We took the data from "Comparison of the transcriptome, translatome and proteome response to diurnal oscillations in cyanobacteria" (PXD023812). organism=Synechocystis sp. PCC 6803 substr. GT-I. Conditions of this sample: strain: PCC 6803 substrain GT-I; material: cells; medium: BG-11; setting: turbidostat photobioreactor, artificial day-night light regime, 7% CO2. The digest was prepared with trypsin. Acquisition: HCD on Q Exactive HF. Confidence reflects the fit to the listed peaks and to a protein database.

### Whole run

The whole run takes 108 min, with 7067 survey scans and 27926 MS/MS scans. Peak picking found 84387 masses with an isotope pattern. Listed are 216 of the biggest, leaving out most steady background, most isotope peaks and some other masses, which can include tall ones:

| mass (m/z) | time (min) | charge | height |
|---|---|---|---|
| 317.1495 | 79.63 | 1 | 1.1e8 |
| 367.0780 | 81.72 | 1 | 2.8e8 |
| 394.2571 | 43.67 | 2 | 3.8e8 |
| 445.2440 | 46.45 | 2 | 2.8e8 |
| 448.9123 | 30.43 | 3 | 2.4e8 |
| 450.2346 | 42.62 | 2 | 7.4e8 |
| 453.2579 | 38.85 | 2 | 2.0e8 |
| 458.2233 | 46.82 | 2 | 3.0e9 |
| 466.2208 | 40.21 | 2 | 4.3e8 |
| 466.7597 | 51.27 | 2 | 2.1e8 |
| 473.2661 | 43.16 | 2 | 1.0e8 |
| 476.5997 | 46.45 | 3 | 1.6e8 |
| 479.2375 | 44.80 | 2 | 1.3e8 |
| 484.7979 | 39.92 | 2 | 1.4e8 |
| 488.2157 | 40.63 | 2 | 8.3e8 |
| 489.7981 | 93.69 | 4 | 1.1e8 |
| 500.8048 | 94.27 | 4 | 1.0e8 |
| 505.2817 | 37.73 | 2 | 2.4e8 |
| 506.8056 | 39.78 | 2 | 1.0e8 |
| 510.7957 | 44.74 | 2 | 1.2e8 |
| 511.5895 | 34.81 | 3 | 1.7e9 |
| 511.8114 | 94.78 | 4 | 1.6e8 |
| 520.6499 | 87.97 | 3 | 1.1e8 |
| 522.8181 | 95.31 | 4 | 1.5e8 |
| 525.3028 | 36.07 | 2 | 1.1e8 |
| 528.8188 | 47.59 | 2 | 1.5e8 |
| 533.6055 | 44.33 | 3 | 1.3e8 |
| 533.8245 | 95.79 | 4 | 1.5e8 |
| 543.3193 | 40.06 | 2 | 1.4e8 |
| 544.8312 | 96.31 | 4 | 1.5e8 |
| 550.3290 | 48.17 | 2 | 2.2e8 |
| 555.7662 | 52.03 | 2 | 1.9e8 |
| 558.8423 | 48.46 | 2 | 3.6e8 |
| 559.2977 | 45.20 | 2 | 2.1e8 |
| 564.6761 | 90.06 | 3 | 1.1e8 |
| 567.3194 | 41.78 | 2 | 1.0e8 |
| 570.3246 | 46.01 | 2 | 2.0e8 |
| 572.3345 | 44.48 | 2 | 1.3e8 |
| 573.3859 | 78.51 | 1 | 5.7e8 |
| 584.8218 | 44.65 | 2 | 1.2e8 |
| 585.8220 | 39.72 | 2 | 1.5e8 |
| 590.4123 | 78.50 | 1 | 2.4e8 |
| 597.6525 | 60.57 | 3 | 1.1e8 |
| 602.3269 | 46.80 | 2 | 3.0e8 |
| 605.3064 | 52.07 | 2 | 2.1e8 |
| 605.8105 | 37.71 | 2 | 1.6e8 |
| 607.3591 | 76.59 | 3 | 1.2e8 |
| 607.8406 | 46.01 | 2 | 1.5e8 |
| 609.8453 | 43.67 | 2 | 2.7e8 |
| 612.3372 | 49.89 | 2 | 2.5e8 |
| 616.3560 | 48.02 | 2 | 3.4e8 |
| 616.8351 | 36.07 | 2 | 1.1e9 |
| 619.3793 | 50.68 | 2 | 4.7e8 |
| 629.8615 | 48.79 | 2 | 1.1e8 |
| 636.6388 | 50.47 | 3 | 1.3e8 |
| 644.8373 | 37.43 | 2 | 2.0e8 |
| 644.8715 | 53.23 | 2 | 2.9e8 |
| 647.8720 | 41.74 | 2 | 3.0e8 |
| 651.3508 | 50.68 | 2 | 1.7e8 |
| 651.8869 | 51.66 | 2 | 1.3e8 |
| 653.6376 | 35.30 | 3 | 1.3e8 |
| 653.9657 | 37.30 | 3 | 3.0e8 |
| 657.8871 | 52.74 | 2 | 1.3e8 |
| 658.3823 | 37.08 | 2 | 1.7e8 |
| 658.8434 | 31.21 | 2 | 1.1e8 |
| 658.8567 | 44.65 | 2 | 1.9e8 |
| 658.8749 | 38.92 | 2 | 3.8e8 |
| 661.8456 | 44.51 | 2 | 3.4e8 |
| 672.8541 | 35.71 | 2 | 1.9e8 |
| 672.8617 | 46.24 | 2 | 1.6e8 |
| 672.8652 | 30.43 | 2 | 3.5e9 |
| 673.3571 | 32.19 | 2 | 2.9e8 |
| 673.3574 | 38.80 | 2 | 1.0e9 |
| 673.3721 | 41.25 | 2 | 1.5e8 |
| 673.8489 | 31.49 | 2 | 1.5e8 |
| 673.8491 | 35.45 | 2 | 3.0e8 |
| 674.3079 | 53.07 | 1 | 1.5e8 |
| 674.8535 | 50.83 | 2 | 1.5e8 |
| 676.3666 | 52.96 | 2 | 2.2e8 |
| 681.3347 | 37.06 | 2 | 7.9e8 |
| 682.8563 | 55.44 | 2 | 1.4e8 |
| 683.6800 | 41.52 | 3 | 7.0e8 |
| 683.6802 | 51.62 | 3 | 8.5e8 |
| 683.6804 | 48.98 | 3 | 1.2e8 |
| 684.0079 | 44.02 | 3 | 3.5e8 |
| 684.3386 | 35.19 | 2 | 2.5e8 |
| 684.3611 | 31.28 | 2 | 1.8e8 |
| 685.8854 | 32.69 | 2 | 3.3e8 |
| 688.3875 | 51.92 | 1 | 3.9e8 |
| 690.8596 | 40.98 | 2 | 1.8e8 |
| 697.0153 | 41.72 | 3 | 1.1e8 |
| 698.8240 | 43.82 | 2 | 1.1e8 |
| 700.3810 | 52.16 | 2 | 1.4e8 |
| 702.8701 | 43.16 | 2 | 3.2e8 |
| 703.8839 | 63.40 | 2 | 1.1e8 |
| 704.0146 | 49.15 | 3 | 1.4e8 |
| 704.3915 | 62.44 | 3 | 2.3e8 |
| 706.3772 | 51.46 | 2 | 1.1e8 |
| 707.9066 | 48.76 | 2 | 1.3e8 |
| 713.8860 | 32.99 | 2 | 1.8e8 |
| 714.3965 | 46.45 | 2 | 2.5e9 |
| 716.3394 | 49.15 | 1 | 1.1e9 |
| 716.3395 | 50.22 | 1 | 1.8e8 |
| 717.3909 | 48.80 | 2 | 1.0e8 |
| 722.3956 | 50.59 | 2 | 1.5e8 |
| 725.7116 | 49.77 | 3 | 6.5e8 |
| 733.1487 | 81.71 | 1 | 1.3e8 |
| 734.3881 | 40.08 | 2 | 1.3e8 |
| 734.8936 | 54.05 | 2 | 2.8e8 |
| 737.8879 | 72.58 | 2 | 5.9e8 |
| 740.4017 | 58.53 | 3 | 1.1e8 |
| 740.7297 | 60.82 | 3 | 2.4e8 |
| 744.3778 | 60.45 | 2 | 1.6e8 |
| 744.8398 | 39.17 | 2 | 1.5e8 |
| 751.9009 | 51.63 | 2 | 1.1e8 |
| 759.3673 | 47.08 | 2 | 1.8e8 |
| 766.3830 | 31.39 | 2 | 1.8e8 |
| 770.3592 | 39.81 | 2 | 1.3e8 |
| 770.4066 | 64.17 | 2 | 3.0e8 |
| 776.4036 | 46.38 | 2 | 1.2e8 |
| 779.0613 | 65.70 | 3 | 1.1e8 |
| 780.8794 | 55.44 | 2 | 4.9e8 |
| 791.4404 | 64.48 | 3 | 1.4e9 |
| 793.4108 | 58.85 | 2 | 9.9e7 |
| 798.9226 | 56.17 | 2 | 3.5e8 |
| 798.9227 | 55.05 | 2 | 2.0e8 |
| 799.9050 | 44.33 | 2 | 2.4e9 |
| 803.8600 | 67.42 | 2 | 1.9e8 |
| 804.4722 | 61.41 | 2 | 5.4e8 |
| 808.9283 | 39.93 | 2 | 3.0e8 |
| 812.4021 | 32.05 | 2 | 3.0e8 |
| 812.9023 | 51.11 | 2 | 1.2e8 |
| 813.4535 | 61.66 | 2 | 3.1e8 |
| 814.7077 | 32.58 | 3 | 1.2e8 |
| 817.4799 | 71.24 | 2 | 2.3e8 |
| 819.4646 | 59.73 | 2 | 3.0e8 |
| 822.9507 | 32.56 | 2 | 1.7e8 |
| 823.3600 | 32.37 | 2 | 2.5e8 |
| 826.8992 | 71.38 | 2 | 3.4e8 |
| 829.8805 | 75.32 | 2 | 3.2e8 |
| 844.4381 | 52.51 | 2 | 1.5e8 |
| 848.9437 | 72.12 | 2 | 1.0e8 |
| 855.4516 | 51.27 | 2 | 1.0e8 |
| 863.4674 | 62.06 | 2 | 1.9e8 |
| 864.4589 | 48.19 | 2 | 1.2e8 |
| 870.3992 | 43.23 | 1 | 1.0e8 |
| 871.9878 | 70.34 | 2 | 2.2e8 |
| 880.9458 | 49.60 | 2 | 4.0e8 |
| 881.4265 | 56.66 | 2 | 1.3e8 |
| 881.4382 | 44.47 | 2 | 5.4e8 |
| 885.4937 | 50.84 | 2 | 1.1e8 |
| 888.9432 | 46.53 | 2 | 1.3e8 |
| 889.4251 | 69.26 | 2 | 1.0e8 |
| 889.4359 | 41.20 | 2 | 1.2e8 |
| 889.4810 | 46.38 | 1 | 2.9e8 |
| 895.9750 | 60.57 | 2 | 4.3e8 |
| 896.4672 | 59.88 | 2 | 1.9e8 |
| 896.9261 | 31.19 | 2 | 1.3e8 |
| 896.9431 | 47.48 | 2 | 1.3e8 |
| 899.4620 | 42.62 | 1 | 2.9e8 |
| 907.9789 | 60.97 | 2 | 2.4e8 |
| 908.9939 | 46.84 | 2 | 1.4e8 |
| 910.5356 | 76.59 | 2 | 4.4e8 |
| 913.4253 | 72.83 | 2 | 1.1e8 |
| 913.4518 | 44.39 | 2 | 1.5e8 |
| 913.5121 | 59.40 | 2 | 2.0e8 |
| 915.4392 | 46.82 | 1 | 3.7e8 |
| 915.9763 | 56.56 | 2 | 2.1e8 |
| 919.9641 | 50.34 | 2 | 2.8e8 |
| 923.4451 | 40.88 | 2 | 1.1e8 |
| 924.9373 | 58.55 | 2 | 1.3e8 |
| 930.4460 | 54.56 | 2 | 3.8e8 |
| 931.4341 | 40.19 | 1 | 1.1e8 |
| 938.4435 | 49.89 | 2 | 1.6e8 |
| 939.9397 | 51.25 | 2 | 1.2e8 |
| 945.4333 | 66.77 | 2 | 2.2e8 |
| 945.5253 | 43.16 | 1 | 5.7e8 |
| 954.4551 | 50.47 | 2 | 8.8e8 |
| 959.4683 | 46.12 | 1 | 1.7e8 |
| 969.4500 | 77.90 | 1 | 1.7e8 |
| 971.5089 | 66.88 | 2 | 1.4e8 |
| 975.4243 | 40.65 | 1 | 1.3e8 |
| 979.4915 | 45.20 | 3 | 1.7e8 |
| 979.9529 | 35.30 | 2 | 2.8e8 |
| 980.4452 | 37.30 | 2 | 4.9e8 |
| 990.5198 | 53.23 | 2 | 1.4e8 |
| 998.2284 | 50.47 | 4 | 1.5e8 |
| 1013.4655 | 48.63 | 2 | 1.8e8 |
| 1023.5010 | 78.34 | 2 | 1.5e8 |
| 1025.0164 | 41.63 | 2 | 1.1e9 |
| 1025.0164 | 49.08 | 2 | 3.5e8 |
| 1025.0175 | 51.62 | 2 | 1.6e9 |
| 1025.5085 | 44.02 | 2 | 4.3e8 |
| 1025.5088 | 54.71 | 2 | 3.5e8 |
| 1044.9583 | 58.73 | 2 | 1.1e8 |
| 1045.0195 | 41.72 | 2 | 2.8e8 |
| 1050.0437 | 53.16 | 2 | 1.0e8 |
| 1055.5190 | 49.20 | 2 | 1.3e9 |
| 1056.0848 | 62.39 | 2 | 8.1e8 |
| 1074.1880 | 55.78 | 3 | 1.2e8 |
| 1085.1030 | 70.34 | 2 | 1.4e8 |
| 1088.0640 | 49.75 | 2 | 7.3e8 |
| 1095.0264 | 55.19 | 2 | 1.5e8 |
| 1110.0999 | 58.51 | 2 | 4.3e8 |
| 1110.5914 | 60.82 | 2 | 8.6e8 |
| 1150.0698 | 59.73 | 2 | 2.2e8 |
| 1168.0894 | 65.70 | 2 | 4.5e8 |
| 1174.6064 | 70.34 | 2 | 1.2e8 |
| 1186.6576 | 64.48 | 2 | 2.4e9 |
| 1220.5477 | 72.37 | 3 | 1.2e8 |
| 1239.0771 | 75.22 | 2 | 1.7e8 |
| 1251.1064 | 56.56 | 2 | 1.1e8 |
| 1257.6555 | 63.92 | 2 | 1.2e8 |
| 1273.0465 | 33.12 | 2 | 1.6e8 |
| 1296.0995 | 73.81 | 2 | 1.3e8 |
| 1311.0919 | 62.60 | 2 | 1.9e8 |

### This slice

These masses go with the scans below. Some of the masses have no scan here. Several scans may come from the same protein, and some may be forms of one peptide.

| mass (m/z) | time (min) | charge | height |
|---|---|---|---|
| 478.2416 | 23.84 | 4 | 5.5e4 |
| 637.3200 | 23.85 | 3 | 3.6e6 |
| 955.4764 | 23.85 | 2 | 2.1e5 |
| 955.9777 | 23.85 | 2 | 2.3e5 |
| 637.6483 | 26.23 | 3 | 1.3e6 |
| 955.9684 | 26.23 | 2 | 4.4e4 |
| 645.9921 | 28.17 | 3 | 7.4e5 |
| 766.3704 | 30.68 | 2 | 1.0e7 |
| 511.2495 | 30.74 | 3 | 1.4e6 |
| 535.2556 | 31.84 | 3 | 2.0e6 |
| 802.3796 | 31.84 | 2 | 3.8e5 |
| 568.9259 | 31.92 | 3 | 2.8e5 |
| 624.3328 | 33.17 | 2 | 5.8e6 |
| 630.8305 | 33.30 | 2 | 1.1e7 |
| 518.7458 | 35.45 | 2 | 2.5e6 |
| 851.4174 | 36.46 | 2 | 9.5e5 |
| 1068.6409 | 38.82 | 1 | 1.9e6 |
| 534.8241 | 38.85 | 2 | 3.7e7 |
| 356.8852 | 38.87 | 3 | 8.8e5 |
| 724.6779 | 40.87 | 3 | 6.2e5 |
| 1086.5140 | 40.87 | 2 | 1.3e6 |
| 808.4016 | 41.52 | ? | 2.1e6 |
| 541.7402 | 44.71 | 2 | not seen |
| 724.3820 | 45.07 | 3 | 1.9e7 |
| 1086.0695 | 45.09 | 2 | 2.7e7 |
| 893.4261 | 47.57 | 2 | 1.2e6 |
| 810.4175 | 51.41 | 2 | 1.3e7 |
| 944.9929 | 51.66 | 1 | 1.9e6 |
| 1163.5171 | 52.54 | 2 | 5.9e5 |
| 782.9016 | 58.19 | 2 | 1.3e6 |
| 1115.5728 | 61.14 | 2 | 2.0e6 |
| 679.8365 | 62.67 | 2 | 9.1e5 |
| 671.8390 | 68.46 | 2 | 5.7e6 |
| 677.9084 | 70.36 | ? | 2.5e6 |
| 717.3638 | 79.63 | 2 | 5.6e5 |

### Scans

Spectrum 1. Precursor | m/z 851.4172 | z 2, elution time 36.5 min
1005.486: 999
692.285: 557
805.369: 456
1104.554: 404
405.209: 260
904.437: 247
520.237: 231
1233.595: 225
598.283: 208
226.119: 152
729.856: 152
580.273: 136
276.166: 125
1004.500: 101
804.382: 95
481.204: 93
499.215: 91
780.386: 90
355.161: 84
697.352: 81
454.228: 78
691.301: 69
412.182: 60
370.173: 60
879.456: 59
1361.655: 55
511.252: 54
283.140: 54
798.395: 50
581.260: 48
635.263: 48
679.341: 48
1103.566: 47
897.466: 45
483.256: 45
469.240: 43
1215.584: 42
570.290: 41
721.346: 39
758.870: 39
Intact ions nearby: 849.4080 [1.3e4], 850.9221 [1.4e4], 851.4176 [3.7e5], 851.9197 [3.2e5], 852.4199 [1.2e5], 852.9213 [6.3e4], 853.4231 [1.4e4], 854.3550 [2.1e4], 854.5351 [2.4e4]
Identified fragments:
  276.166 y2+ +TR
  405.209 y3+ +E
  520.237 y4+ +N[Deamidated]
  635.263 y5+ +D
  692.285 y6+ +G
  805.369 y7+ +I
  904.437 y8+ +V
  1005.486 y9+ +T
  1104.554 y10+ +V
  1233.595 y11+ +E
  1361.655 y12+ +Q
  729.856 y13++ +P
  469.240 b5+
  598.283 b6+ +E
  697.352 b7+ +V
  798.395 b8+ +T
  897.466 b9+ +V
  1215.584 y11-H2O+
  721.346 y13-NH3++
  226.119 b3-H2O+
  580.273 b6-H2O+
  581.260 b6-NH3+
  679.341 b7-H2O+
  780.386 b8-H2O+
  879.456 b9-H2O+
  570.290 a6+
  283.140 int(GPQ)
  355.161 int(PQE)
  370.173 int(SGPQ)
  412.182 int(GPQE)
  454.228 int(PQEV)
Best match: VSGPQEVTVIGDN[Deamidated]ETR
Estimated probability: 99%
Source protein: Dihydrolipoyl dehydrogenase (lpdA, P72740)

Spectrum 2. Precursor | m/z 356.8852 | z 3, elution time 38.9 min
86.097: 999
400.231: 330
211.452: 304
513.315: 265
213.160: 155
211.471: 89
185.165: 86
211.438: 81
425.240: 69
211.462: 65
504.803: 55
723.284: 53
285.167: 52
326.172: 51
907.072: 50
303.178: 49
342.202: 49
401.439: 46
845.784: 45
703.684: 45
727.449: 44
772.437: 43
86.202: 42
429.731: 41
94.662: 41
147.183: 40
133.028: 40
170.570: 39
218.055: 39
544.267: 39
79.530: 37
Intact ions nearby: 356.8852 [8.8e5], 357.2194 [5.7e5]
Identified fragments:
  400.231 y3+ +QRP
  513.315 y4+ +I
  727.449 y6+ +TI
  213.160 b2+ +VL
  342.202 b3+ +E
  425.240 b4-H2O+
  185.165 a2+
  285.167 int(QR)
  86.097 imm L/I
Best match: VLETIIQRP
Estimated probability: 99%
Source protein: Carboxysome assembly protein CcmM (ccmM, P72758)

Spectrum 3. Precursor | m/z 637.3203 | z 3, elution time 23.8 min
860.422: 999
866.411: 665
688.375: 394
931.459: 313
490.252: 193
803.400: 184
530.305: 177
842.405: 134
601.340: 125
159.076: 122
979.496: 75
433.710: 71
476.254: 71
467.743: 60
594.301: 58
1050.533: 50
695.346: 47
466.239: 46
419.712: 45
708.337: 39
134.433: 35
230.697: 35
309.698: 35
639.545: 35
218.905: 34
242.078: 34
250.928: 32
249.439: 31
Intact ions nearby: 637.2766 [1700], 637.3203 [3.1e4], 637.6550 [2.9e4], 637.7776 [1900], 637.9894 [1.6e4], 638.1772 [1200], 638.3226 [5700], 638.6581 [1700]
Identified fragments:
  530.305 y4+
  601.340 y5+ +A
  688.375 y6+ +S
  803.400 y7+ +D
  860.422 y8+ +G
  931.459 y9+ +A
  159.076 b2+ +SA
  466.239 b5+ +VAH
  594.301 b6+ +Q
  695.346 b7+ +T
  866.411 b9+ +GN
  433.710 b9++
  979.496 b10+ +L
  490.252 b10++
  1050.533 b11+ +A
  842.405 y8-H2O+
Best match: SAVAHQTGNLAGDSANQLR
Estimated probability: 99%
Source protein: Carboxysome assembly protein CcmM (ccmM, P72758)

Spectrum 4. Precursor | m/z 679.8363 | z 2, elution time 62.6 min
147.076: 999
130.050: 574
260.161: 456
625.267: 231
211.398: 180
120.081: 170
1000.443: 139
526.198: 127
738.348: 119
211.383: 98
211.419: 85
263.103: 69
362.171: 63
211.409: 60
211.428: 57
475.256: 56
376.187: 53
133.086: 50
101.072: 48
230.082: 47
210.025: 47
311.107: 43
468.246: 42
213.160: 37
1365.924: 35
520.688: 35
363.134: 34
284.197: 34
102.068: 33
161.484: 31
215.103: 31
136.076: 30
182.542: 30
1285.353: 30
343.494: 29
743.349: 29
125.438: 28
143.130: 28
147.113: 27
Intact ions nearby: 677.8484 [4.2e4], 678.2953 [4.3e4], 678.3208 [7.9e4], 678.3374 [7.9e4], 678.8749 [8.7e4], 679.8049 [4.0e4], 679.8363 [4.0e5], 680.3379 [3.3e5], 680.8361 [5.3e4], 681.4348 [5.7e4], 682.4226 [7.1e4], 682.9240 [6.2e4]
Identified fragments:
  147.076 y1+ +Q
  260.161 y2+ +I
  311.107 b2+ +YM[Oxidation]
  526.198 b4+ +SQ
  625.267 b5+ +V
  738.348 b6+ +L
  1000.443 b8+ +FD
  130.050 y1-NH3+
  213.160 int(VL)
  215.103 int(DV)
  263.103 int(FD)
  362.171 int(FDV)
  363.134 int(M[Oxidation]SQ)
  376.187 int(LFD)
  475.256 int(VLFD)
  101.072 imm Q
  120.081 imm F
  136.076 imm Y
Best match: YM[Oxidation]SQVLFDVIQ
Estimated probability: 99%
Source protein: Phycocyanobilin:ferredoxin oxidoreductase (pcyA, Q55891)

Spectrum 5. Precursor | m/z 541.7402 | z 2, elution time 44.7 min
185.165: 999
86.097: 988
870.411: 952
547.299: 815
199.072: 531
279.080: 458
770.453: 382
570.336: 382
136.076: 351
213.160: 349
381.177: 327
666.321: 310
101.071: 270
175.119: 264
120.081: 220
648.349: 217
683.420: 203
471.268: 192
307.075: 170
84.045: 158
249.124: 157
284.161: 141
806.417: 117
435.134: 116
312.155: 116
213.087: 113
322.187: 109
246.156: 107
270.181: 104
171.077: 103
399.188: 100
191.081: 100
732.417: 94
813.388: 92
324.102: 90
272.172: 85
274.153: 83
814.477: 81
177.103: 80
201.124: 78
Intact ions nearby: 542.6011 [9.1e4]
Identified fragments:
  175.119 y1+ +R
  322.187 y2+ +F
  547.299 y4+ +PQ
  274.153 y4++
  648.349 y5+ +T
  307.075 b2+ +C[Pyro-carbamidomethyl]Y
  435.134 b3+ +Q
  279.080 a2+
  84.045 imm Q-NH3
  101.071 imm Q
  120.081 imm F
  136.076 imm Y
Best match: C[Pyro-carbamidomethyl]YQTPQFR
Estimated probability: 75%
Source protein: Phycocyanobilin:ferredoxin oxidoreductase (pcyA, Q55891), if the peptide is right

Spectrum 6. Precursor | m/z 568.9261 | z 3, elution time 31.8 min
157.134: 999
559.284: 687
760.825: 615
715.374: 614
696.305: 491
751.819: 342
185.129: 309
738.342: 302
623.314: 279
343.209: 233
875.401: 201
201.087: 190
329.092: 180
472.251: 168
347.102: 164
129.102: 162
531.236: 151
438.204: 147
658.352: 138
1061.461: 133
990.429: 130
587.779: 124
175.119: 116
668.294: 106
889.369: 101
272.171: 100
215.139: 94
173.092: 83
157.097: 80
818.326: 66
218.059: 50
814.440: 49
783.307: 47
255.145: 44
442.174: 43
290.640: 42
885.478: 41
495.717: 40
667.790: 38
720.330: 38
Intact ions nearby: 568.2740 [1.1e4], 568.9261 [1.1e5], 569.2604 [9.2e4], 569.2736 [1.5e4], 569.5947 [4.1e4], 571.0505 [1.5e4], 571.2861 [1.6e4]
Identified fragments:
  175.119 y1+ +R
  623.314 y5+
  738.342 y6+ +N[Deamidated]
  875.401 y7+ +H
  438.204 y7++
  990.429 y8+ +D
  495.717 y8++
  1061.461 y9+ +A
  531.236 y9++
  587.779 y10++ +L
  667.790 y11++ +C[Carbamidomethyl]
  696.305 y12++ +G
  760.825 y13++ +E
  185.129 b2+ +AL
  720.330 y6-H2O+
  751.819 y13-H2O++
  157.134 a2+
  218.059 int(GC[Carbamidomethyl])
  329.092 int(EGC[Carbamidomethyl]-H2O)
  347.102 int(EGC[Carbamidomethyl])
Best match: ALEGC[Carbamidomethyl]LADHN[Deamidated]GEYVR
Estimated probability: 99%
Source protein: Carboxysome assembly protein CcmM (ccmM, P72758)

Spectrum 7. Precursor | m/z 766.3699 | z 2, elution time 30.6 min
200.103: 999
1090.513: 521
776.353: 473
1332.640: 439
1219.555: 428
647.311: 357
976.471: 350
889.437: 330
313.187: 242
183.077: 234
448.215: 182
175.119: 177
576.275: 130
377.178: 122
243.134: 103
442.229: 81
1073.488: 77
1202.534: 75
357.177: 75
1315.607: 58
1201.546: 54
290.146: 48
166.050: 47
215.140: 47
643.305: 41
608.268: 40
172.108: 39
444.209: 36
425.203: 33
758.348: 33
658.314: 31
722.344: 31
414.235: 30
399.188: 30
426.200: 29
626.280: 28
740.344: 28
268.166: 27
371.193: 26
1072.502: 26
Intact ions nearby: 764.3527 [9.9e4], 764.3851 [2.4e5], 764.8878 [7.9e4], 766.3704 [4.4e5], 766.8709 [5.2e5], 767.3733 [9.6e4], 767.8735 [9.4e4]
Identified fragments:
  175.119 y1+ +R
  290.146 y2+ +D
  377.178 y3+ +S
  448.215 y4+ +A
  576.275 y5+ +Q
  647.311 y6+ +A
  776.353 y7+ +E
  889.437 y8+ +L
  976.471 y9+ +S
  1090.513 y10+ +N
  1219.555 y11+ +E
  1332.640 y12+ +L
  200.103 b2+ +AQ
  313.187 b3+ +L
  442.229 b4+ +E
  643.305 b6+ +NS
  758.348 y7-H2O+
  1072.502 y10-H2O+
  1073.488 y10-NH3+
  1201.546 y11-H2O+
  1202.534 y11-NH3+
  1315.607 y12-NH3+
  658.314 y12-NH3++
  722.344 y13-NH3++
  183.077 b2-NH3+
  425.203 b4-NH3+
  626.280 b6-NH3+
  172.108 a2+
  414.235 a4+
  215.140 int(LE-CO)
  243.134 int(LE)
  357.177 int(LEN)
  371.193 int(QLE)
  444.209 int(LENS)
Best match: AQLENSLEAQASDR
Estimated probability: 99%
Source protein: NAD(P)H-quinone oxidoreductase subunit O (ndhO, P74771)

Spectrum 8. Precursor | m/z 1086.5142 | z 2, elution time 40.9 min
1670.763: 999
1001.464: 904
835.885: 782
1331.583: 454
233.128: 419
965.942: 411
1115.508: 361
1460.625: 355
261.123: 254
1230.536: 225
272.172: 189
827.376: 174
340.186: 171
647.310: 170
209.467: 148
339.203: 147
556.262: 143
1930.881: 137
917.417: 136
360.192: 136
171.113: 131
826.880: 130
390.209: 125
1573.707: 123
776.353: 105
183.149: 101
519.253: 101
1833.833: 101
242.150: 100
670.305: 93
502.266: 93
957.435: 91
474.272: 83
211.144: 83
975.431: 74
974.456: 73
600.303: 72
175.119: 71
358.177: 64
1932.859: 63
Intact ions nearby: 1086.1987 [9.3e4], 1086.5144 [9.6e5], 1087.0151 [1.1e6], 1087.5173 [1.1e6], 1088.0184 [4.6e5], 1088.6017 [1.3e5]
Identified fragments:
  175.119 y1+ +R
  390.209 y3+ +TN
  519.253 y4+ +E
  647.310 y5+ +Q
  776.353 y6+ +E
  1001.464 y8+ +PQ
  1115.508 y9+ +N
  1230.536 y10+ +D
  1331.583 y11+ +T
  1460.625 y12+ +E
  1573.707 y13+ +L
  1670.763 y14+ +P
  835.885 y14++
  1833.833 y15+ +Y
  917.417 y15++
  1930.881 y16+ +P
  965.942 y16++
  171.113 b2+ +GL
  242.150 b3+ +A
  339.203 b4+ +P
  502.266 b5+ +Y
  826.880 y14-H2O++
  827.376 y14-NH3++
  957.435 y16-NH3++
  474.272 a5+
  183.149 int(PL-CO)
  211.144 int(PL)
  233.128 int(PY-CO)
  261.123 int(PY)
  340.186 int(PLE)
  358.177 int(PYP)
  556.262 int(PLETD)
  600.303 int(PYPLE)
  670.305 int(PLETDN)
Best match: GLAPYPLETDNPQEQETNR
Estimated probability: 99%
Source protein: Slr1302 protein (slr1302, P72840)

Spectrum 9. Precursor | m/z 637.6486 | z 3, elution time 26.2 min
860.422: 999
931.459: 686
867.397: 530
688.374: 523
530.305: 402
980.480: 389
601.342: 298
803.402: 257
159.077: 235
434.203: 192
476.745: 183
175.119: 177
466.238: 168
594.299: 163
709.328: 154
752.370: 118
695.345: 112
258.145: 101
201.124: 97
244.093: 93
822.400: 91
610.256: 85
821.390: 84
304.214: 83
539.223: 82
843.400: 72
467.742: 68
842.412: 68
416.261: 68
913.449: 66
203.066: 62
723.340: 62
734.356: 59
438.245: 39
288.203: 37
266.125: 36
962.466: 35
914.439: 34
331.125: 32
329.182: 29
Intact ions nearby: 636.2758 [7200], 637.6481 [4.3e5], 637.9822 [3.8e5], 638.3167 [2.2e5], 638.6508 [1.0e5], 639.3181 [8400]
Relative to scan 3, the neutral mass is about 0.98 Da heavier. Shared peaks include scan 3's b6+, b7+, y4+, y5+, y6+, y7+, y8+ and y9+. Moved by the same mass, divided by the ion's charge: that scan's b9+ to 867.397, b9++ to 434.203, b10+ to 980.480.
Identified fragments:
  175.119 y1+ +R
  288.203 y2+ +L
  416.261 y3+ +Q
  530.305 y4+ +N
  601.342 y5+ +A
  688.374 y6+ +S
  803.402 y7+ +D
  860.422 y8+ +G
  931.459 y9+ +A
  159.077 b2+ +SA
  258.145 b3+ +V
  329.182 b4+ +A
  466.238 b5+ +H
  594.299 b6+ +Q
  695.345 b7+ +T
  752.370 b8+ +G
  867.397 b9+ +N[Deamidated]
  434.203 b9++
  980.480 b10+ +L
  842.412 y8-H2O+
  843.400 y8-NH3+
  913.449 y9-H2O+
  914.439 y9-NH3+
  734.356 b8-H2O+
  962.466 b10-H2O+
  438.245 a5+
  203.066 int(DS)
  244.093 int(AGD)
  266.125 int(HQ)
  331.125 int(AGDS)
Best match: SAVAHQTGN[Deamidated]LAGDSANQLR
Estimated probability: 99%
Source protein: Carboxysome assembly protein CcmM (ccmM, P72758)

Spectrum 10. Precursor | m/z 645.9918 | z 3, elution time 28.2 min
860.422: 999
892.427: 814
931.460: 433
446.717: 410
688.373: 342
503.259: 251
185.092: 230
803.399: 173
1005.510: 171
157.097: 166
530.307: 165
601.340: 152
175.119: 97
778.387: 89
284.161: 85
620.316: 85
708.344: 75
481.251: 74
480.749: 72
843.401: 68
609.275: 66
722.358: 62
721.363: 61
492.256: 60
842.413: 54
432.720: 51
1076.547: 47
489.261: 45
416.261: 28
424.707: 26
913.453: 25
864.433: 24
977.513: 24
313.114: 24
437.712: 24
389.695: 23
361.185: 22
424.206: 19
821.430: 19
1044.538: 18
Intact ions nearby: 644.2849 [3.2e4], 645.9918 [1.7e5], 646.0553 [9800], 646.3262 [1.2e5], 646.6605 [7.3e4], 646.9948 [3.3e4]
Compared with scan 3, the neutral mass is about 26.01 Da heavier. The peaks in common include that scan's y4+, y5+, y6+, y7+, y8+ and y9+. Moved by the same mass: that scan's b2+ to 185.092, b5+ to 492.256, b6+ to 620.316, b7+ to 721.363, b9+ to 892.427.
Identified fragments:
  175.119 y1+ +R
  416.261 y3+ +QL
  530.307 y4+ +N
  601.340 y5+ +A
  688.373 y6+ +S
  803.399 y7+ +D
  860.422 y8+ +G
  931.460 y9+ +A
  1044.538 y10+ +L
  185.092 b2+ +[Delta:H(2)C(2)]-SA
  284.161 b3+ +V
  492.256 b5+ +AH
  620.316 b6+ +Q
  721.363 b7+ +T
  361.185 b7++
  778.387 b8+ +G
  389.695 b8++
  892.427 b9+ +N
  446.717 b9++
  1005.510 b10+ +L
  503.259 b10++
  1076.547 b11+ +A
  842.413 y8-H2O+
  843.401 y8-NH3+
  913.453 y9-H2O+
  437.712 b9-H2O++
  157.097 a2+
  864.433 a9+
  977.513 a10+
Best match: [Delta:H(2)C(2)]-SAVAHQTGNLAGDSANQLR
Estimated probability: 80%
Source protein: Carboxysome assembly protein CcmM (ccmM, P72758), if the peptide is right

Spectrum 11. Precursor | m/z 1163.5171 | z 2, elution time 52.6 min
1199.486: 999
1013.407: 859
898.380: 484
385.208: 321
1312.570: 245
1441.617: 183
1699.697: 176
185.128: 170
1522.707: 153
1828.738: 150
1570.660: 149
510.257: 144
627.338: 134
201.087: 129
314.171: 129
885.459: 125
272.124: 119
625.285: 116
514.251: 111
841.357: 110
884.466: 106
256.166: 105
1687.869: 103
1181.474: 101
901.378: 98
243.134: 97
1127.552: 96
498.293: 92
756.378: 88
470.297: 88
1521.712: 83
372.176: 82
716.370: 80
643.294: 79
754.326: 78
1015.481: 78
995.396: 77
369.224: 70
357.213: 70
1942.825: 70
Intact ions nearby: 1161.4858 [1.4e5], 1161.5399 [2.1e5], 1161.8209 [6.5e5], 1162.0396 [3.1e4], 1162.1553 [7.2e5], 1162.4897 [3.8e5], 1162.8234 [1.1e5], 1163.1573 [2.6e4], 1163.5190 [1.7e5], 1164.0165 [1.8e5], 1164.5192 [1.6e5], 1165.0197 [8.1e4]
Identified fragments:
  510.257 y4+
  625.285 y5+ +D
  754.326 y6+ +E
  841.357 y7+ +S
  898.380 y8+ +G
  1013.407 y9+ +N[Deamidated]
  1199.486 y10+ +W
  1312.570 y11+ +I
  1441.617 y12+ +E
  1570.660 y13+ +E
  1699.697 y14+ +E
  1828.738 y15+ +E
  185.128 b2+ +LA
  256.166 b3+ +A
  385.208 b4+ +E
  498.293 b5+ +L
  627.338 b6+ +E
  756.378 b7+ +E
  1127.552 b10+ +EEI
  995.396 y9-H2O+
  1181.474 y10-H2O+
  357.213 a4+
  470.297 a5+
  201.087 int(AE)
  243.134 int(EL)
  272.124 int(AAE)
  314.171 int(AEL)
  372.176 int(ELE)
Best match: LAAELEEEEIWN[Deamidated]GSEDSFEK
Estimated probability: 99%
Source protein: Uncharacterized protein (sll5128, Q6ZEK2)

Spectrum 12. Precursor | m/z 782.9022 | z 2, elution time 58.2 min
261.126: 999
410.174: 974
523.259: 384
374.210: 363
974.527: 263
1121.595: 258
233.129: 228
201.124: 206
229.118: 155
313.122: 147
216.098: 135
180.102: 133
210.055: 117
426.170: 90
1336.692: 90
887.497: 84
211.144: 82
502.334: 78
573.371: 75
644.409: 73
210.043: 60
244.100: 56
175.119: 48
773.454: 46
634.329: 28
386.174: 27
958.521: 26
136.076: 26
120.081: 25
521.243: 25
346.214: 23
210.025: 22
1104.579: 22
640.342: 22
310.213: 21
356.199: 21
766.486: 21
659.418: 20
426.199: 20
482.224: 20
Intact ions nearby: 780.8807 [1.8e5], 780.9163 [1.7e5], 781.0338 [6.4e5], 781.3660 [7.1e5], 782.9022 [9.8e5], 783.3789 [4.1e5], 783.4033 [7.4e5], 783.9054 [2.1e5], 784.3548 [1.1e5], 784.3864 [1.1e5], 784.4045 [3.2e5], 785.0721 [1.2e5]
Identified fragments:
  175.119 y1+ +R
  502.334 y4+ +TLL
  573.371 y5+ +A
  644.409 y6+ +A
  773.454 y7+ +E
  887.497 y8+ +N
  974.527 y9+ +S
  1121.595 y10+ +F
  1336.692 y12+ +SQ
  229.118 b2+ +DI
  1104.579 y10-NH3+
  426.199 b4-H2O+
  201.124 a2+
  120.081 imm F
Best match: DISQFSNEAATLLR
Estimated probability: 99%
Source protein: Sll0752 protein (sll0752, Q55627)

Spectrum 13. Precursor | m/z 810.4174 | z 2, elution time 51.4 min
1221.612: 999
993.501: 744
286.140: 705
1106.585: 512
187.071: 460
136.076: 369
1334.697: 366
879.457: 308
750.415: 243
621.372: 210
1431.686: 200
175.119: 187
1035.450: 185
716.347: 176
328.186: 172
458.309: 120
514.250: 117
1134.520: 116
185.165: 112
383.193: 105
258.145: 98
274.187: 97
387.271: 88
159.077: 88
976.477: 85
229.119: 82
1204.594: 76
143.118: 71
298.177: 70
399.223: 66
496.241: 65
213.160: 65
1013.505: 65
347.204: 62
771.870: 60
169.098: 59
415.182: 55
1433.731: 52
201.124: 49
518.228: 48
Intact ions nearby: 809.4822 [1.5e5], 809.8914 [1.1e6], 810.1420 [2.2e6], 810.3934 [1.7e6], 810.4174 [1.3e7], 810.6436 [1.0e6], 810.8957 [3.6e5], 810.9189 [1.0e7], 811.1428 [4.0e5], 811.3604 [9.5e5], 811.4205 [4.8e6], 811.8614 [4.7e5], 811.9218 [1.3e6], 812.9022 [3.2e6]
Identified fragments:
  175.119 y1+ +R
  274.187 y2+ +V
  387.271 y3+ +L
  458.309 y4+ +A
  621.372 y5+ +Y
  750.415 y6+ +E
  879.457 y7+ +E
  993.501 y8+ +N
  1106.585 y9+ +L
  1221.612 y10+ +D
  1334.697 y11+ +L
  187.071 b2+ +GE
  286.140 b3+ +V
  399.223 b4+ +L
  514.250 b5+ +D
  976.477 y8-NH3+
  1204.594 y10-NH3+
  496.241 b5-H2O+
  159.077 a2+
  258.145 a3+
  185.165 int(VL-CO)
  201.124 int(EV-CO)
  213.160 int(VL)
  229.119 int(EV)
  328.186 int(VLD)
  136.076 imm Y
Best match: GEVLDLNEEYALVR
Estimated probability: 99%
Source protein: NAD(P)H-quinone oxidoreductase subunit O (ndhO, P74771)

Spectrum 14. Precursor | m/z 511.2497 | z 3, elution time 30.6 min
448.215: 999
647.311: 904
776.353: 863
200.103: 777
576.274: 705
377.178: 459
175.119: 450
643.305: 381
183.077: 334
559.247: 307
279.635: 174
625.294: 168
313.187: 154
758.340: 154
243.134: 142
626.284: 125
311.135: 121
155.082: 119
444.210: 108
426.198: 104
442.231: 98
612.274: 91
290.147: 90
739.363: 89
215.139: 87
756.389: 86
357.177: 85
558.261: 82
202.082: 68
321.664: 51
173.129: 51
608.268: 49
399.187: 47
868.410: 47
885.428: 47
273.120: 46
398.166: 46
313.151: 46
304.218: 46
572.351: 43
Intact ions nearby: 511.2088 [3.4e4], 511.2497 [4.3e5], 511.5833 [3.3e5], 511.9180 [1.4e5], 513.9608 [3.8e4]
The same neutral mass as scan 7, in a different charge state and at about the same time. Recurring here: that scan's b6+, y1+, y2+, y3+, y4+, y5+, y6+ and y7+.
Identified fragments:
  175.119 y1+ +R
  290.147 y2+ +D
  377.178 y3+ +S
  448.215 y4+ +A
  576.274 y5+ +Q
  647.311 y6+ +A
  776.353 y7+ +E
  200.103 b2+ +AQ
  313.187 b3+ +L
  442.231 b4+ +E
  643.305 b6+ +NS
  756.389 b7+ +L
  885.428 b8+ +E
  273.120 y2-NH3+
  558.261 y5-H2O+
  559.247 y5-NH3+
  279.635 y5-H2O++
  758.340 y7-H2O+
  183.077 b2-NH3+
  625.294 b6-H2O+
  626.284 b6-NH3+
  739.363 b7-NH3+
  868.410 b8-NH3+
  202.082 int(NS)
  215.139 int(LE-CO)
  243.134 int(LE)
  357.177 int(LEN)
  444.210 int(LENS)
Best match: AQLENSLEAQASDR
Estimated probability: 99%
Source protein: NAD(P)H-quinone oxidoreductase subunit O (ndhO, P74771)

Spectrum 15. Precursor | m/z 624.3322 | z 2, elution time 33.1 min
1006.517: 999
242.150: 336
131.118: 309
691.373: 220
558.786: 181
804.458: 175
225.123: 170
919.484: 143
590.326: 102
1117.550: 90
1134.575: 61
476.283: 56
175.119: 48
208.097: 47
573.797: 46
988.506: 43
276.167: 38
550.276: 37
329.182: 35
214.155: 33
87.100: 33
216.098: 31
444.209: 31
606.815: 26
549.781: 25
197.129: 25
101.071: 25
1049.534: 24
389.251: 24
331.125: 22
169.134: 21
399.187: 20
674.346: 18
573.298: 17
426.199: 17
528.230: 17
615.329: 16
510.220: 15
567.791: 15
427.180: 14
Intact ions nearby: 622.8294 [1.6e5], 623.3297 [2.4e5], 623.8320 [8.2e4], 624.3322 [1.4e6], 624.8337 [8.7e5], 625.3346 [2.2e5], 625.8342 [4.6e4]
Identified fragments:
  175.119 y1+ +R
  276.167 y2+ +T
  389.251 y3+ +L
  476.283 y4+ +S
  590.326 y5+ +N
  691.373 y6+ +T
  804.458 y7+ +L
  919.484 y8+ +D
  1006.517 y9+ +S
  1134.575 y10+ +Q
  567.791 y10++
  242.150 b2+ +IQ
  329.182 b3+ +S
  444.209 b4+ +D
  573.298 y5-NH3+
  674.346 y6-NH3+
  988.506 y9-H2O+
  1117.550 y10-NH3+
  558.786 y10-H2O++
  225.123 b2-NH3+
  426.199 b4-H2O+
  427.180 b4-NH3+
  214.155 a2+
  615.329 prec-H2O++
  216.098 int(QS)
  331.125 int(QSD)
  101.071 imm Q
Best match: IQSDLTNSLTR
Estimated probability: 99%
Source protein: Dihydrolipoyl dehydrogenase (lpdA, P72740)

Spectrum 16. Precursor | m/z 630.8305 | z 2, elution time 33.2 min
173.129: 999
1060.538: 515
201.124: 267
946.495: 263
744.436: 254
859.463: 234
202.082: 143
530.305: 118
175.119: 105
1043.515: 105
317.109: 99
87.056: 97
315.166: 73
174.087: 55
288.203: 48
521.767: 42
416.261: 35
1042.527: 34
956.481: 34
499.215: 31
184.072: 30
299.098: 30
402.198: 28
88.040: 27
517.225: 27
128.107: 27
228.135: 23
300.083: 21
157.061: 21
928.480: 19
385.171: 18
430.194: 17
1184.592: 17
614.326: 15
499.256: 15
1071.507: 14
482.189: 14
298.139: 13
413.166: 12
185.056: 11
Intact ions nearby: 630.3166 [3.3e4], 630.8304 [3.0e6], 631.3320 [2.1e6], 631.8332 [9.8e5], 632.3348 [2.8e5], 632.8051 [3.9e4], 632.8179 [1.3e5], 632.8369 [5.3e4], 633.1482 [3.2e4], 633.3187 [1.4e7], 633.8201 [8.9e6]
Identified fragments:
  175.119 y1+ +R
  288.203 y2+ +I
  416.261 y3+ +Q
  530.305 y4+ +N
  744.436 y6+ +IT
  859.463 y7+ +D
  946.495 y8+ +S
  1060.538 y9+ +N
  201.124 b2+ +SI
  315.166 b3+ +N
  402.198 b4+ +S
  517.225 b5+ +D
  614.326 y5-NH3+
  928.480 y8-H2O+
  1042.527 y9-H2O+
  1043.515 y9-NH3+
  521.767 y9-H2O++
  298.139 b3-NH3+
  385.171 b4-NH3+
  499.215 b5-H2O+
  173.129 a2+
  174.087 int(NS-CO)
  184.072 int(NS-H2O)
  202.082 int(NS)
  228.135 int(IN)
  299.098 int(NSD-H2O)
  317.109 int(NSD)
  430.194 int(INSD)
  87.056 imm N
  88.040 imm D
Best match: SINSDITNQIR
Estimated probability: 99%
Source protein: Carboxysome assembly protein CcmM (ccmM, P72758)

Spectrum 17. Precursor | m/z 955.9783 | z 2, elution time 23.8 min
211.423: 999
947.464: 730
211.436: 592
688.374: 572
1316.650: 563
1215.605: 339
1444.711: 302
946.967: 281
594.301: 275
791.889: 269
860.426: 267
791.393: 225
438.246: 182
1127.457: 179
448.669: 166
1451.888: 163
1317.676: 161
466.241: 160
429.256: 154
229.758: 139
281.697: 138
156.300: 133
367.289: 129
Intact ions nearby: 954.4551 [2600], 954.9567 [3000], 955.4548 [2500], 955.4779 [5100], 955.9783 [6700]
Identified fragments:
  688.374 y6+
  860.426 y8+ +GD
  1215.605 y12+
  1316.650 y13+ +T
  1444.711 y14+ +Q
  791.393 y15++ +H
  466.241 b5+
  594.301 b6+ +Q
  438.246 a5+
  946.967 prec-NH3++
  791.889 y15++ isotope
  947.464 prec-NH3++ isotope
Best match: SAVAHQTGNLAGDSANQLR selected as M+1
Estimated probability: 90%
Source protein: Carboxysome assembly protein CcmM (ccmM, P72758)

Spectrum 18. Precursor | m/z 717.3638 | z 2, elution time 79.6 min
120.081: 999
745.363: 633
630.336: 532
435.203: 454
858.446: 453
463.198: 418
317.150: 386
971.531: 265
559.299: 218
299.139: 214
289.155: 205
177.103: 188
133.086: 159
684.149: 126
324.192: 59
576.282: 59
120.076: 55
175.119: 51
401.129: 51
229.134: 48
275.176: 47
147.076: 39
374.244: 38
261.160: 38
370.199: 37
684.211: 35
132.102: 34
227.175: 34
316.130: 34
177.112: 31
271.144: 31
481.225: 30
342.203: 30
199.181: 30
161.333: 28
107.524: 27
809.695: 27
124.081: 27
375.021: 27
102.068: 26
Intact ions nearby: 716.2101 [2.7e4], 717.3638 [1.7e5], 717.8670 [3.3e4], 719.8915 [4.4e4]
Identified fragments:
  175.119 y1+ +R
  559.299 y4+ +PTW
  630.336 y5+ +A
  745.363 y6+ +D
  858.446 y7+ +I
  971.531 y8+ +L
  316.130 b3+ +[Gln->pyro-Glu]-QFG
  463.198 b4+ +F
  576.282 b5+ +L
  435.203 a4+
  199.181 int(LI-CO)
  227.175 int(LI)
  261.160 int(FL)
  342.203 int(LID)
  374.244 int(FLI)
  120.081 imm F
Best match: [Gln->pyro-Glu]-QFGFLIDAPTWR
Estimated probability: 99%
Source protein: Slr1189 protein (slr1189, P74718)

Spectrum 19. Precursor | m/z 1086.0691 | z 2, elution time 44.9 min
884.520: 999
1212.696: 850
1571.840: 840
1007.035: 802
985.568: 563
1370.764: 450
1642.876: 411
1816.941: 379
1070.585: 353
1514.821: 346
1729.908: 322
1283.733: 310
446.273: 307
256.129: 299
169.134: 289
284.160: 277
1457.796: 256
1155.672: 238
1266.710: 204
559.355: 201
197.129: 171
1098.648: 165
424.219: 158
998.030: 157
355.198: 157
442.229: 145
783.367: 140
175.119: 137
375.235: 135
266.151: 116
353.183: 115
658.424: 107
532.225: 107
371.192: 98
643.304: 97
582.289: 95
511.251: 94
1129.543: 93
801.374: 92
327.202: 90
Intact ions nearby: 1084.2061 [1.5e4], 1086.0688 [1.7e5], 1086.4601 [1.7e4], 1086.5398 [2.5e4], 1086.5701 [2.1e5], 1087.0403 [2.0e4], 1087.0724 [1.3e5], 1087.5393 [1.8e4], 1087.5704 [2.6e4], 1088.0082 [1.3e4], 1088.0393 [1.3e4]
Identified fragments:
  175.119 y1+ +R
  375.235 y3+ +TV
  446.273 y4+ +A
  559.355 y5+ +I
  658.424 y6+ +V
  884.520 y8+ +PE
  985.568 y9+ +T
  1098.648 y10+ +L
  1155.672 y11+ +G
  1212.696 y12+ +G
  1283.733 y13+ +A
  1370.764 y14+ +S
  1457.796 y15+ +S
  1514.821 y16+ +G
  1571.840 y17+ +G
  1642.876 y18+ +A
  1729.908 y19+ +S
  1816.941 y20+ +S
  1007.035 y22++ +PV
  256.129 b3+ +SAP
  355.198 b4+ +V
  442.229 b5+ +S
  801.374 b10+
  1266.710 y13-NH3+
  998.030 y22-H2O++
  424.219 b5-H2O+
  511.251 b6-H2O+
  582.289 b7-H2O+
  783.367 b10-H2O+
  327.202 a4+
  169.134 int(PV-CO)
  197.129 int(PV)
  266.151 int(PVS-H2O)
  284.160 int(PVS)
  371.192 int(PVSS)
Best match: SAPVSSAGGSSAGGLTPEVIATVR
Estimated probability: 99%
Source protein: Carboxysome assembly protein CcmM (ccmM, P72758)

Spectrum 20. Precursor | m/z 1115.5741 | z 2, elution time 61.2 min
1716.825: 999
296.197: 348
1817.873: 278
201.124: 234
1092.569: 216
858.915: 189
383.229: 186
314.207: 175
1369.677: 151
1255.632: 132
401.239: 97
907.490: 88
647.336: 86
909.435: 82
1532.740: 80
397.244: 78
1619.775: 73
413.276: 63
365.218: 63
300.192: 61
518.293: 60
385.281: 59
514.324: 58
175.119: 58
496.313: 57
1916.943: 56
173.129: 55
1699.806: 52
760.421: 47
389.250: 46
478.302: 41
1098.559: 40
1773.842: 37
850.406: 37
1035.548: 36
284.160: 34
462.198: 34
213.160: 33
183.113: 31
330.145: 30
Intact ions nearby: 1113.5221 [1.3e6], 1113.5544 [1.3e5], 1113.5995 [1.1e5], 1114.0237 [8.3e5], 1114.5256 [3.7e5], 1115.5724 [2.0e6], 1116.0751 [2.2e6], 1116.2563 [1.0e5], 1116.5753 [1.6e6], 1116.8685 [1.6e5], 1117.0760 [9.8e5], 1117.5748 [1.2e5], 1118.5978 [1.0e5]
Identified fragments:
  175.119 y1+ +R
  389.250 y3+ +TI
  518.293 y4+ +E
  647.336 y5+ +E
  760.421 y6+ +I
  907.490 y7+ +F
  1035.548 y8+ +Q
  1092.569 y9+ +G
  1255.632 y10+ +Y
  1369.677 y11+ +N
  1532.740 y12+ +Y
  1619.775 y13+ +S
  1716.825 y14+ +P
  858.915 y14++
  1817.873 y15+ +T
  909.435 y15++
  1916.943 y16+ +V
  201.124 b2+ +IS
  314.207 b3+ +I
  413.276 b4+ +V
  514.324 b5+ +T
  1699.806 y14-NH3+
  850.406 y14-NH3++
  183.113 b2-H2O+
  296.197 b3-H2O+
  496.313 b5-H2O+
  173.129 a2+
  385.281 a4+
  213.160 int(IV)
  300.192 int(SIV)
  401.239 int(SIVT)
  462.198 int(PSYN)
Best match: ISIVTPSYNYGQFIEETIR
Estimated probability: 99%
Source protein: Slr1065 protein (slr1065, P72901)

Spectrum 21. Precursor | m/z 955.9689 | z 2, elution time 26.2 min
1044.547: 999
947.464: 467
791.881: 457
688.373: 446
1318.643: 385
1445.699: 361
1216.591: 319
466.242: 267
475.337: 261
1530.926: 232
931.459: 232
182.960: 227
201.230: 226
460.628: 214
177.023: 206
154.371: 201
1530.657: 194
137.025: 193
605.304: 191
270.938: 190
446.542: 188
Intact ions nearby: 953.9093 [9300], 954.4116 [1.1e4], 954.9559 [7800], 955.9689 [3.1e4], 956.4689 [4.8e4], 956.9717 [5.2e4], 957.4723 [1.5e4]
Same neutral mass as scan 9, in a different charge state and at about the same time. Shared peaks include that scan's b5+, y6+ and y9+.
Identified fragments:
  688.373 y6+
  931.459 y9+ +AGD
  1044.547 y10+ +L
  1216.591 y12+ +GN[Deamidated]
  1445.699 y14+ +QT
  791.881 y15++ +H
  466.242 b5+
  947.464 prec-NH3++
Best match: SAVAHQTGN[Deamidated]LAGDSANQLR
Estimated probability: 90%
Source protein: Carboxysome assembly protein CcmM (ccmM, P72758)

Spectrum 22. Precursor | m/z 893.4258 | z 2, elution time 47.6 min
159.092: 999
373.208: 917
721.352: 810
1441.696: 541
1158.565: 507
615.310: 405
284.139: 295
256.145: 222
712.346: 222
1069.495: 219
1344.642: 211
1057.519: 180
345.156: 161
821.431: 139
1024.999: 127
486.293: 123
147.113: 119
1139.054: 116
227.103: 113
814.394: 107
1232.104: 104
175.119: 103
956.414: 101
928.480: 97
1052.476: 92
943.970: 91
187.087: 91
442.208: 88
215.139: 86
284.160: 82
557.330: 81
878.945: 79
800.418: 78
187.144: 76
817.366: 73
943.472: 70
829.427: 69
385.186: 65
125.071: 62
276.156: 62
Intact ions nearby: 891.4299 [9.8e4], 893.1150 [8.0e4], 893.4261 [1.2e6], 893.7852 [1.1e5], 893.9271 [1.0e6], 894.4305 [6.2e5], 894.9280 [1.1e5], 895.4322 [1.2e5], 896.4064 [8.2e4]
Identified fragments:
  147.113 y1+ +K
  276.156 y2+ +E
  373.208 y3+ +P
  486.293 y4+ +L
  557.330 y5+ +A
  800.418 y7+ +NE
  928.480 y8+ +Q
  1057.519 y9+ +E
  1158.565 y10+ +T
  1344.642 y11+ +W
  1441.696 y12+ +P
  721.352 y12++
  814.394 y13++ +W
  345.156 b3+ +TGW
  442.208 b4+ +P
  712.346 y12-H2O++
  227.103 int(PE)
  256.145 int(WP-CO)
  284.139 int(WP)
  385.186 int(PWT)
  159.092 imm W
Best match: TGWPWTEQNEALPEK
Estimated probability: 99%
Source protein: Slr1065 protein (slr1065, P72901)

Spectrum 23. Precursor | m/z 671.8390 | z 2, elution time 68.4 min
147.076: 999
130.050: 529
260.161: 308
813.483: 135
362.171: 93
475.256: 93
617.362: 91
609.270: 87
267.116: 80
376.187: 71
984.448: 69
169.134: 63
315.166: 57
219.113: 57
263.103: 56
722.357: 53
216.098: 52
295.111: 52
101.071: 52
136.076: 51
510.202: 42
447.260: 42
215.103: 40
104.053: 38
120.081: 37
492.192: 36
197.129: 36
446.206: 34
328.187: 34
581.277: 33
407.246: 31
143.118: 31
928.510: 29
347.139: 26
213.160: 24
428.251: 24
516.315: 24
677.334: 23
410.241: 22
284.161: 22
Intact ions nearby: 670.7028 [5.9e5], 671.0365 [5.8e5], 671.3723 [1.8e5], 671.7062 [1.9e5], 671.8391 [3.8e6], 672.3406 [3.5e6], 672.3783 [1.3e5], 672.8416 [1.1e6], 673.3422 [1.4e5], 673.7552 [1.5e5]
Compared with scan 4, the neutral mass is about 15.99 Da lighter. Recurring here: that scan's y1+ and y2+. Moved by the same mass: that scan's b2+ to 295.111, b4+ to 510.202, b5+ to 609.270, b6+ to 722.357, b8+ to 984.448.
Identified fragments:
  147.076 y1+ +Q
  260.161 y2+ +I
  295.111 b2+ +YM
  510.202 b4+ +SQ
  609.270 b5+ +V
  722.357 b6+ +L
  984.448 b8+ +FD
  130.050 y1-NH3+
  492.192 b4-H2O+
  267.116 a2+
  581.277 a5+
  213.160 int(VL)
  215.103 int(DV)
  216.098 int(SQ)
  263.103 int(FD)
  315.166 int(SQV)
  328.187 int(DVI)
  347.139 int(MSQ)
  362.171 int(FDV)
  376.187 int(LFD)
  428.251 int(SQVL)
  446.206 int(MSQV)
  475.256 int(VLFD)
  101.071 imm Q
  104.053 imm M
  120.081 imm F
  136.076 imm Y
Best match: YMSQVLFDVIQ
Estimated probability: 99%
Source protein: Phycocyanobilin:ferredoxin oxidoreductase (pcyA, Q55891)

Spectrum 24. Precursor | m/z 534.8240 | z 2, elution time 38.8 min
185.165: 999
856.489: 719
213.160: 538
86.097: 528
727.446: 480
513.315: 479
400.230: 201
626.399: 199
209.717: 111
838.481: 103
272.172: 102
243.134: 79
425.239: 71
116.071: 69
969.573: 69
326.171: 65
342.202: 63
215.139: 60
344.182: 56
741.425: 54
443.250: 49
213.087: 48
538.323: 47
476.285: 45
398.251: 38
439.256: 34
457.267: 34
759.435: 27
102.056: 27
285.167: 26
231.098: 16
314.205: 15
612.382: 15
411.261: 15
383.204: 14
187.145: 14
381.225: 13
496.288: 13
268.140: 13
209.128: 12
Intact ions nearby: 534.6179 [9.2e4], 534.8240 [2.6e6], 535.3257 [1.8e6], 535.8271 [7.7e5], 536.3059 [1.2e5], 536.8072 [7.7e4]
Same neutral mass as scan 2, in a different charge state and at about the same time. The peaks in common include scan 2's b2+, b3+, y3+, y4+ and y6+.
Identified fragments:
  116.071 y1+ +P
  272.172 y2+ +R
  400.230 y3+ +Q
  513.315 y4+ +I
  626.399 y5+ +I
  727.446 y6+ +T
  856.489 y7+ +E
  969.573 y8+ +L
  213.160 b2+ +VL
  342.202 b3+ +E
  443.250 b4+ +T
  383.204 y3-NH3+
  496.288 y4-NH3+
  838.481 y7-H2O+
  476.285 y8-H2O++
  425.239 b4-H2O+
  538.323 b5-H2O+
  185.165 a2+
  314.205 a3+
  187.145 int(TI-CO)
  213.087 int(ET-H2O)
  215.139 int(TI)
  231.098 int(ET)
  243.134 int(LE)
  285.167 int(QR)
  326.171 int(LET-H2O)
  344.182 int(LET)
  398.251 int(IQR)
  457.267 int(LETI)
  86.097 imm L/I
  102.056 imm E
Best match: VLETIIQRP
Estimated probability: 99%
Source protein: Carboxysome assembly protein CcmM (ccmM, P72758)

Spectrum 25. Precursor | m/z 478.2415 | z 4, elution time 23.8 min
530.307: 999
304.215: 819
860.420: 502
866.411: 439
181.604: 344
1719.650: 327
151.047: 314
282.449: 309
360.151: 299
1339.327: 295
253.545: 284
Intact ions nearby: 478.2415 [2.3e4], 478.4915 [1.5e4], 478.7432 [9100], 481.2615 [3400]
The same neutral mass as scan 3, in a different charge state and at about the same time. Recurring here: scan 3's b9+, y4+ and y8+.
Identified fragments:
  530.307 y4+
  860.420 y8+
  866.411 b9+
Best match: SAVAHQTGNLAGDSANQLR
Estimated probability: 60%
Source protein: Carboxysome assembly protein CcmM (ccmM, P72758), if the peptide is right

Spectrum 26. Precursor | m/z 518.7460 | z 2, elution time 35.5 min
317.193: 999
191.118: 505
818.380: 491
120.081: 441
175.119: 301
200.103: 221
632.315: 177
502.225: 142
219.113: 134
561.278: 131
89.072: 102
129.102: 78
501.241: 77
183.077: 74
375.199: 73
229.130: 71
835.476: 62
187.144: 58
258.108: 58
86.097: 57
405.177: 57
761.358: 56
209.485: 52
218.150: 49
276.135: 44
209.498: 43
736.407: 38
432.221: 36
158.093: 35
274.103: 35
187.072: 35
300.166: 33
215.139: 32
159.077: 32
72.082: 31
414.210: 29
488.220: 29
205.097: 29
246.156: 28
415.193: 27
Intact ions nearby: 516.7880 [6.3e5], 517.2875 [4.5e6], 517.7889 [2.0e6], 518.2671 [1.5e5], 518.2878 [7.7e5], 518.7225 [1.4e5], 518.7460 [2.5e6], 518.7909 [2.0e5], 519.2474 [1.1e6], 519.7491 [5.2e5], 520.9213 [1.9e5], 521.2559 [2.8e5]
Identified fragments:
  175.119 y1+ +R
  375.199 y3+ +AE
  561.278 y4+ +W
  632.315 y5+ +A
  761.358 y6+ +E
  818.380 y7+ +G
  219.113 b2+ +AF
  276.135 b3+ +G
  405.177 b4+ +E
  158.093 y1-NH3+
  191.118 a2+
  159.077 int(GE-CO)
  187.072 int(GE)
  205.097 int(FG)
  258.108 int(GEA)
  120.081 imm F
Best match: AFGEAWAER
Estimated probability: 98%
Source protein: Phycocyanobilin:ferredoxin oxidoreductase (pcyA, Q55891)

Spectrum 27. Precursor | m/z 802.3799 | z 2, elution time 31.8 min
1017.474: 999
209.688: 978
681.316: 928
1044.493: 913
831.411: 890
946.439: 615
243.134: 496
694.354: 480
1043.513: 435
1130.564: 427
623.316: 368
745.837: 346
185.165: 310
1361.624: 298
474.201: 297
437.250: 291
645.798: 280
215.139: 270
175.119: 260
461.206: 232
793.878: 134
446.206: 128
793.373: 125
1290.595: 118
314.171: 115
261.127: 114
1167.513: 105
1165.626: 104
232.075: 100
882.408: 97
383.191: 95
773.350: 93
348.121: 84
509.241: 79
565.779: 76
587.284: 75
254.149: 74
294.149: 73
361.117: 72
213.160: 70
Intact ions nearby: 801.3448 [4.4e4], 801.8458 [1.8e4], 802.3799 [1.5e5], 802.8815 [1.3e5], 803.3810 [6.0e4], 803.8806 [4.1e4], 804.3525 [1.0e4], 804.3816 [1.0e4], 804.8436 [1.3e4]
Identified fragments:
  175.119 y1+ +R
  437.250 y3+ +YV
  623.316 y5+ +GE
  694.354 y6+ +A
  831.411 y7+ +H
  946.439 y8+ +D
  1017.474 y9+ +A
  509.241 y9++
  1130.564 y10+ +L
  565.779 y10++
  1290.595 y11+ +C[Carbamidomethyl]
  645.798 y11++
  1361.624 y12+ +A
  681.316 y12++
  745.837 y13++ +E
  243.134 b2+ +LE
  314.171 b3+ +A
  474.201 b4+ +C[Carbamidomethyl]
  587.284 b5+ +L
  773.350 b7+ +AD
  1167.513 b11+
  215.139 a2+
  446.206 a4+
  793.373 prec-H2O++
  232.075 int(AC[Carbamidomethyl])
  361.117 int(EAC[Carbamidomethyl])
  793.878 prec-H2O++ isotope
Best match: LEAC[Carbamidomethyl]LADHAGEYVR
Estimated probability: 99%
Source protein: Carboxysome assembly protein CcmM (ccmM, P72758)

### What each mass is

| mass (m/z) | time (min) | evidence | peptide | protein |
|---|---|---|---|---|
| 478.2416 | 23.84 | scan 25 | SAVAHQTGNLAGDSANQLR (uncertain) | ccmM, if the peptide is right |
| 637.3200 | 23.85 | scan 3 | SAVAHQTGNLAGDSANQLR | ccmM |
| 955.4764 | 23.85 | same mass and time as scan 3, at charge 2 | SAVAHQTGNLAGDSANQLR | ccmM |
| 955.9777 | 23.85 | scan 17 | SAVAHQTGNLAGDSANQLR selected as M+1 | ccmM |
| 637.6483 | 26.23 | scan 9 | SAVAHQTGN[Deamidated]LAGDSANQLR | ccmM |
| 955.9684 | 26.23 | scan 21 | SAVAHQTGN[Deamidated]LAGDSANQLR | ccmM |
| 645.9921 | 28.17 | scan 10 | [Delta:H(2)C(2)]-SAVAHQTGNLAGDSANQLR (uncertain) | ccmM, if the peptide is right |
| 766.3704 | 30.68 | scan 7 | AQLENSLEAQASDR | ndhO |
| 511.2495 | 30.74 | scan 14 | AQLENSLEAQASDR | ndhO |
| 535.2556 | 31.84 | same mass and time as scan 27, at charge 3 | LEAC[Carbamidomethyl]LADHAGEYVR | ccmM |
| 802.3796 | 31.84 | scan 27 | LEAC[Carbamidomethyl]LADHAGEYVR | ccmM |
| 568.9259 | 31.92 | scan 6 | ALEGC[Carbamidomethyl]LADHN[Deamidated]GEYVR | ccmM |
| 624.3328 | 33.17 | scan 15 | IQSDLTNSLTR | lpdA |
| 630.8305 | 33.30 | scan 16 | SINSDITNQIR | ccmM |
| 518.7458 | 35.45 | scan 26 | AFGEAWAER | pcyA |
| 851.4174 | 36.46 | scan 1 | VSGPQEVTVIGDN[Deamidated]ETR | lpdA |
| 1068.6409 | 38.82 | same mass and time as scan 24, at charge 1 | VLETIIQRP | ccmM |
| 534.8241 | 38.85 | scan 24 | VLETIIQRP | ccmM |
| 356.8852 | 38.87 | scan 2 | VLETIIQRP | ccmM |
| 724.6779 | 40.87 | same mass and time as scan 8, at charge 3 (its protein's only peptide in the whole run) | GLAPYPLETDNPQEQETNR | Slr1302 protein (P72840) (rests on one peptide) |
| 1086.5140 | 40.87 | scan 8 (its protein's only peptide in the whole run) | GLAPYPLETDNPQEQETNR | Slr1302 protein (P72840) (rests on one peptide) |
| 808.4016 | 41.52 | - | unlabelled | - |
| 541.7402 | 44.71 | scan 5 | C[Pyro-carbamidomethyl]YQTPQFR (uncertain) | pcyA, if the peptide is right |
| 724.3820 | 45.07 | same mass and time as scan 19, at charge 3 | SAPVSSAGGSSAGGLTPEVIATVR | ccmM |
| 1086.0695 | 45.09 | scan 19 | SAPVSSAGGSSAGGLTPEVIATVR | ccmM |
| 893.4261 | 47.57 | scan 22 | TGWPWTEQNEALPEK | Slr1065 protein (P72901) |
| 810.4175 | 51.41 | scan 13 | GEVLDLNEEYALVR | ndhO |
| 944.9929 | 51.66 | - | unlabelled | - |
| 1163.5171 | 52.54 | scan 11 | LAAELEEEEIWN[Deamidated]GSEDSFEK | Uncharacterized protein (Q6ZEK2) |
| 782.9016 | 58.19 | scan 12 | DISQFSNEAATLLR | Sll0752 protein (Q55627) |
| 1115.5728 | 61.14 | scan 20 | ISIVTPSYNYGQFIEETIR | Slr1065 protein (P72901) |
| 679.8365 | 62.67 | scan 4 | YM[Oxidation]SQVLFDVIQ | pcyA |
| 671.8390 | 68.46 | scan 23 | YMSQVLFDVIQ | pcyA |
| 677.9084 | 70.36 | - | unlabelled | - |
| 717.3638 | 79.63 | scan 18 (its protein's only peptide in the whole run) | [Gln->pyro-Glu]-QFGFLIDAPTWR | Slr1189 protein (P74718) (rests on one peptide) |

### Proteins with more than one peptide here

- Scans 1 and 15: 2 peptides of Dihydrolipoyl dehydrogenase (lpdA, P72740). These scans cover residues 99-109 and 121-136 of its 474 residues.
- Scans 2, 3, 6, 9, 16, 17, 19, 21, 24 and 27: 6 peptides of Carboxysome assembly protein CcmM (ccmM, P72758). These scans cover residues 242-252, 352-370, 464-487, 529-542, 653-667 and 679-687 of its 687 residues. Scans 10 and 25 may belong here too.
- Scans 4, 23 and 26: 2 peptides of Phycocyanobilin:ferredoxin oxidoreductase (pcyA, Q55891). These scans cover residues 229-248 of its 248 residues. Scan 5 may belong here too.
- Scans 7, 13 and 14: 2 peptides of NAD(P)H-quinone oxidoreductase subunit O (ndhO, P74771). These scans cover residues 16-29 and 40-53 of its 72 residues.
- Scans 20 and 22: 2 peptides of Slr1065 protein (slr1065, P72901). These scans cover residues 21-35 and 45-63 of its 356 residues.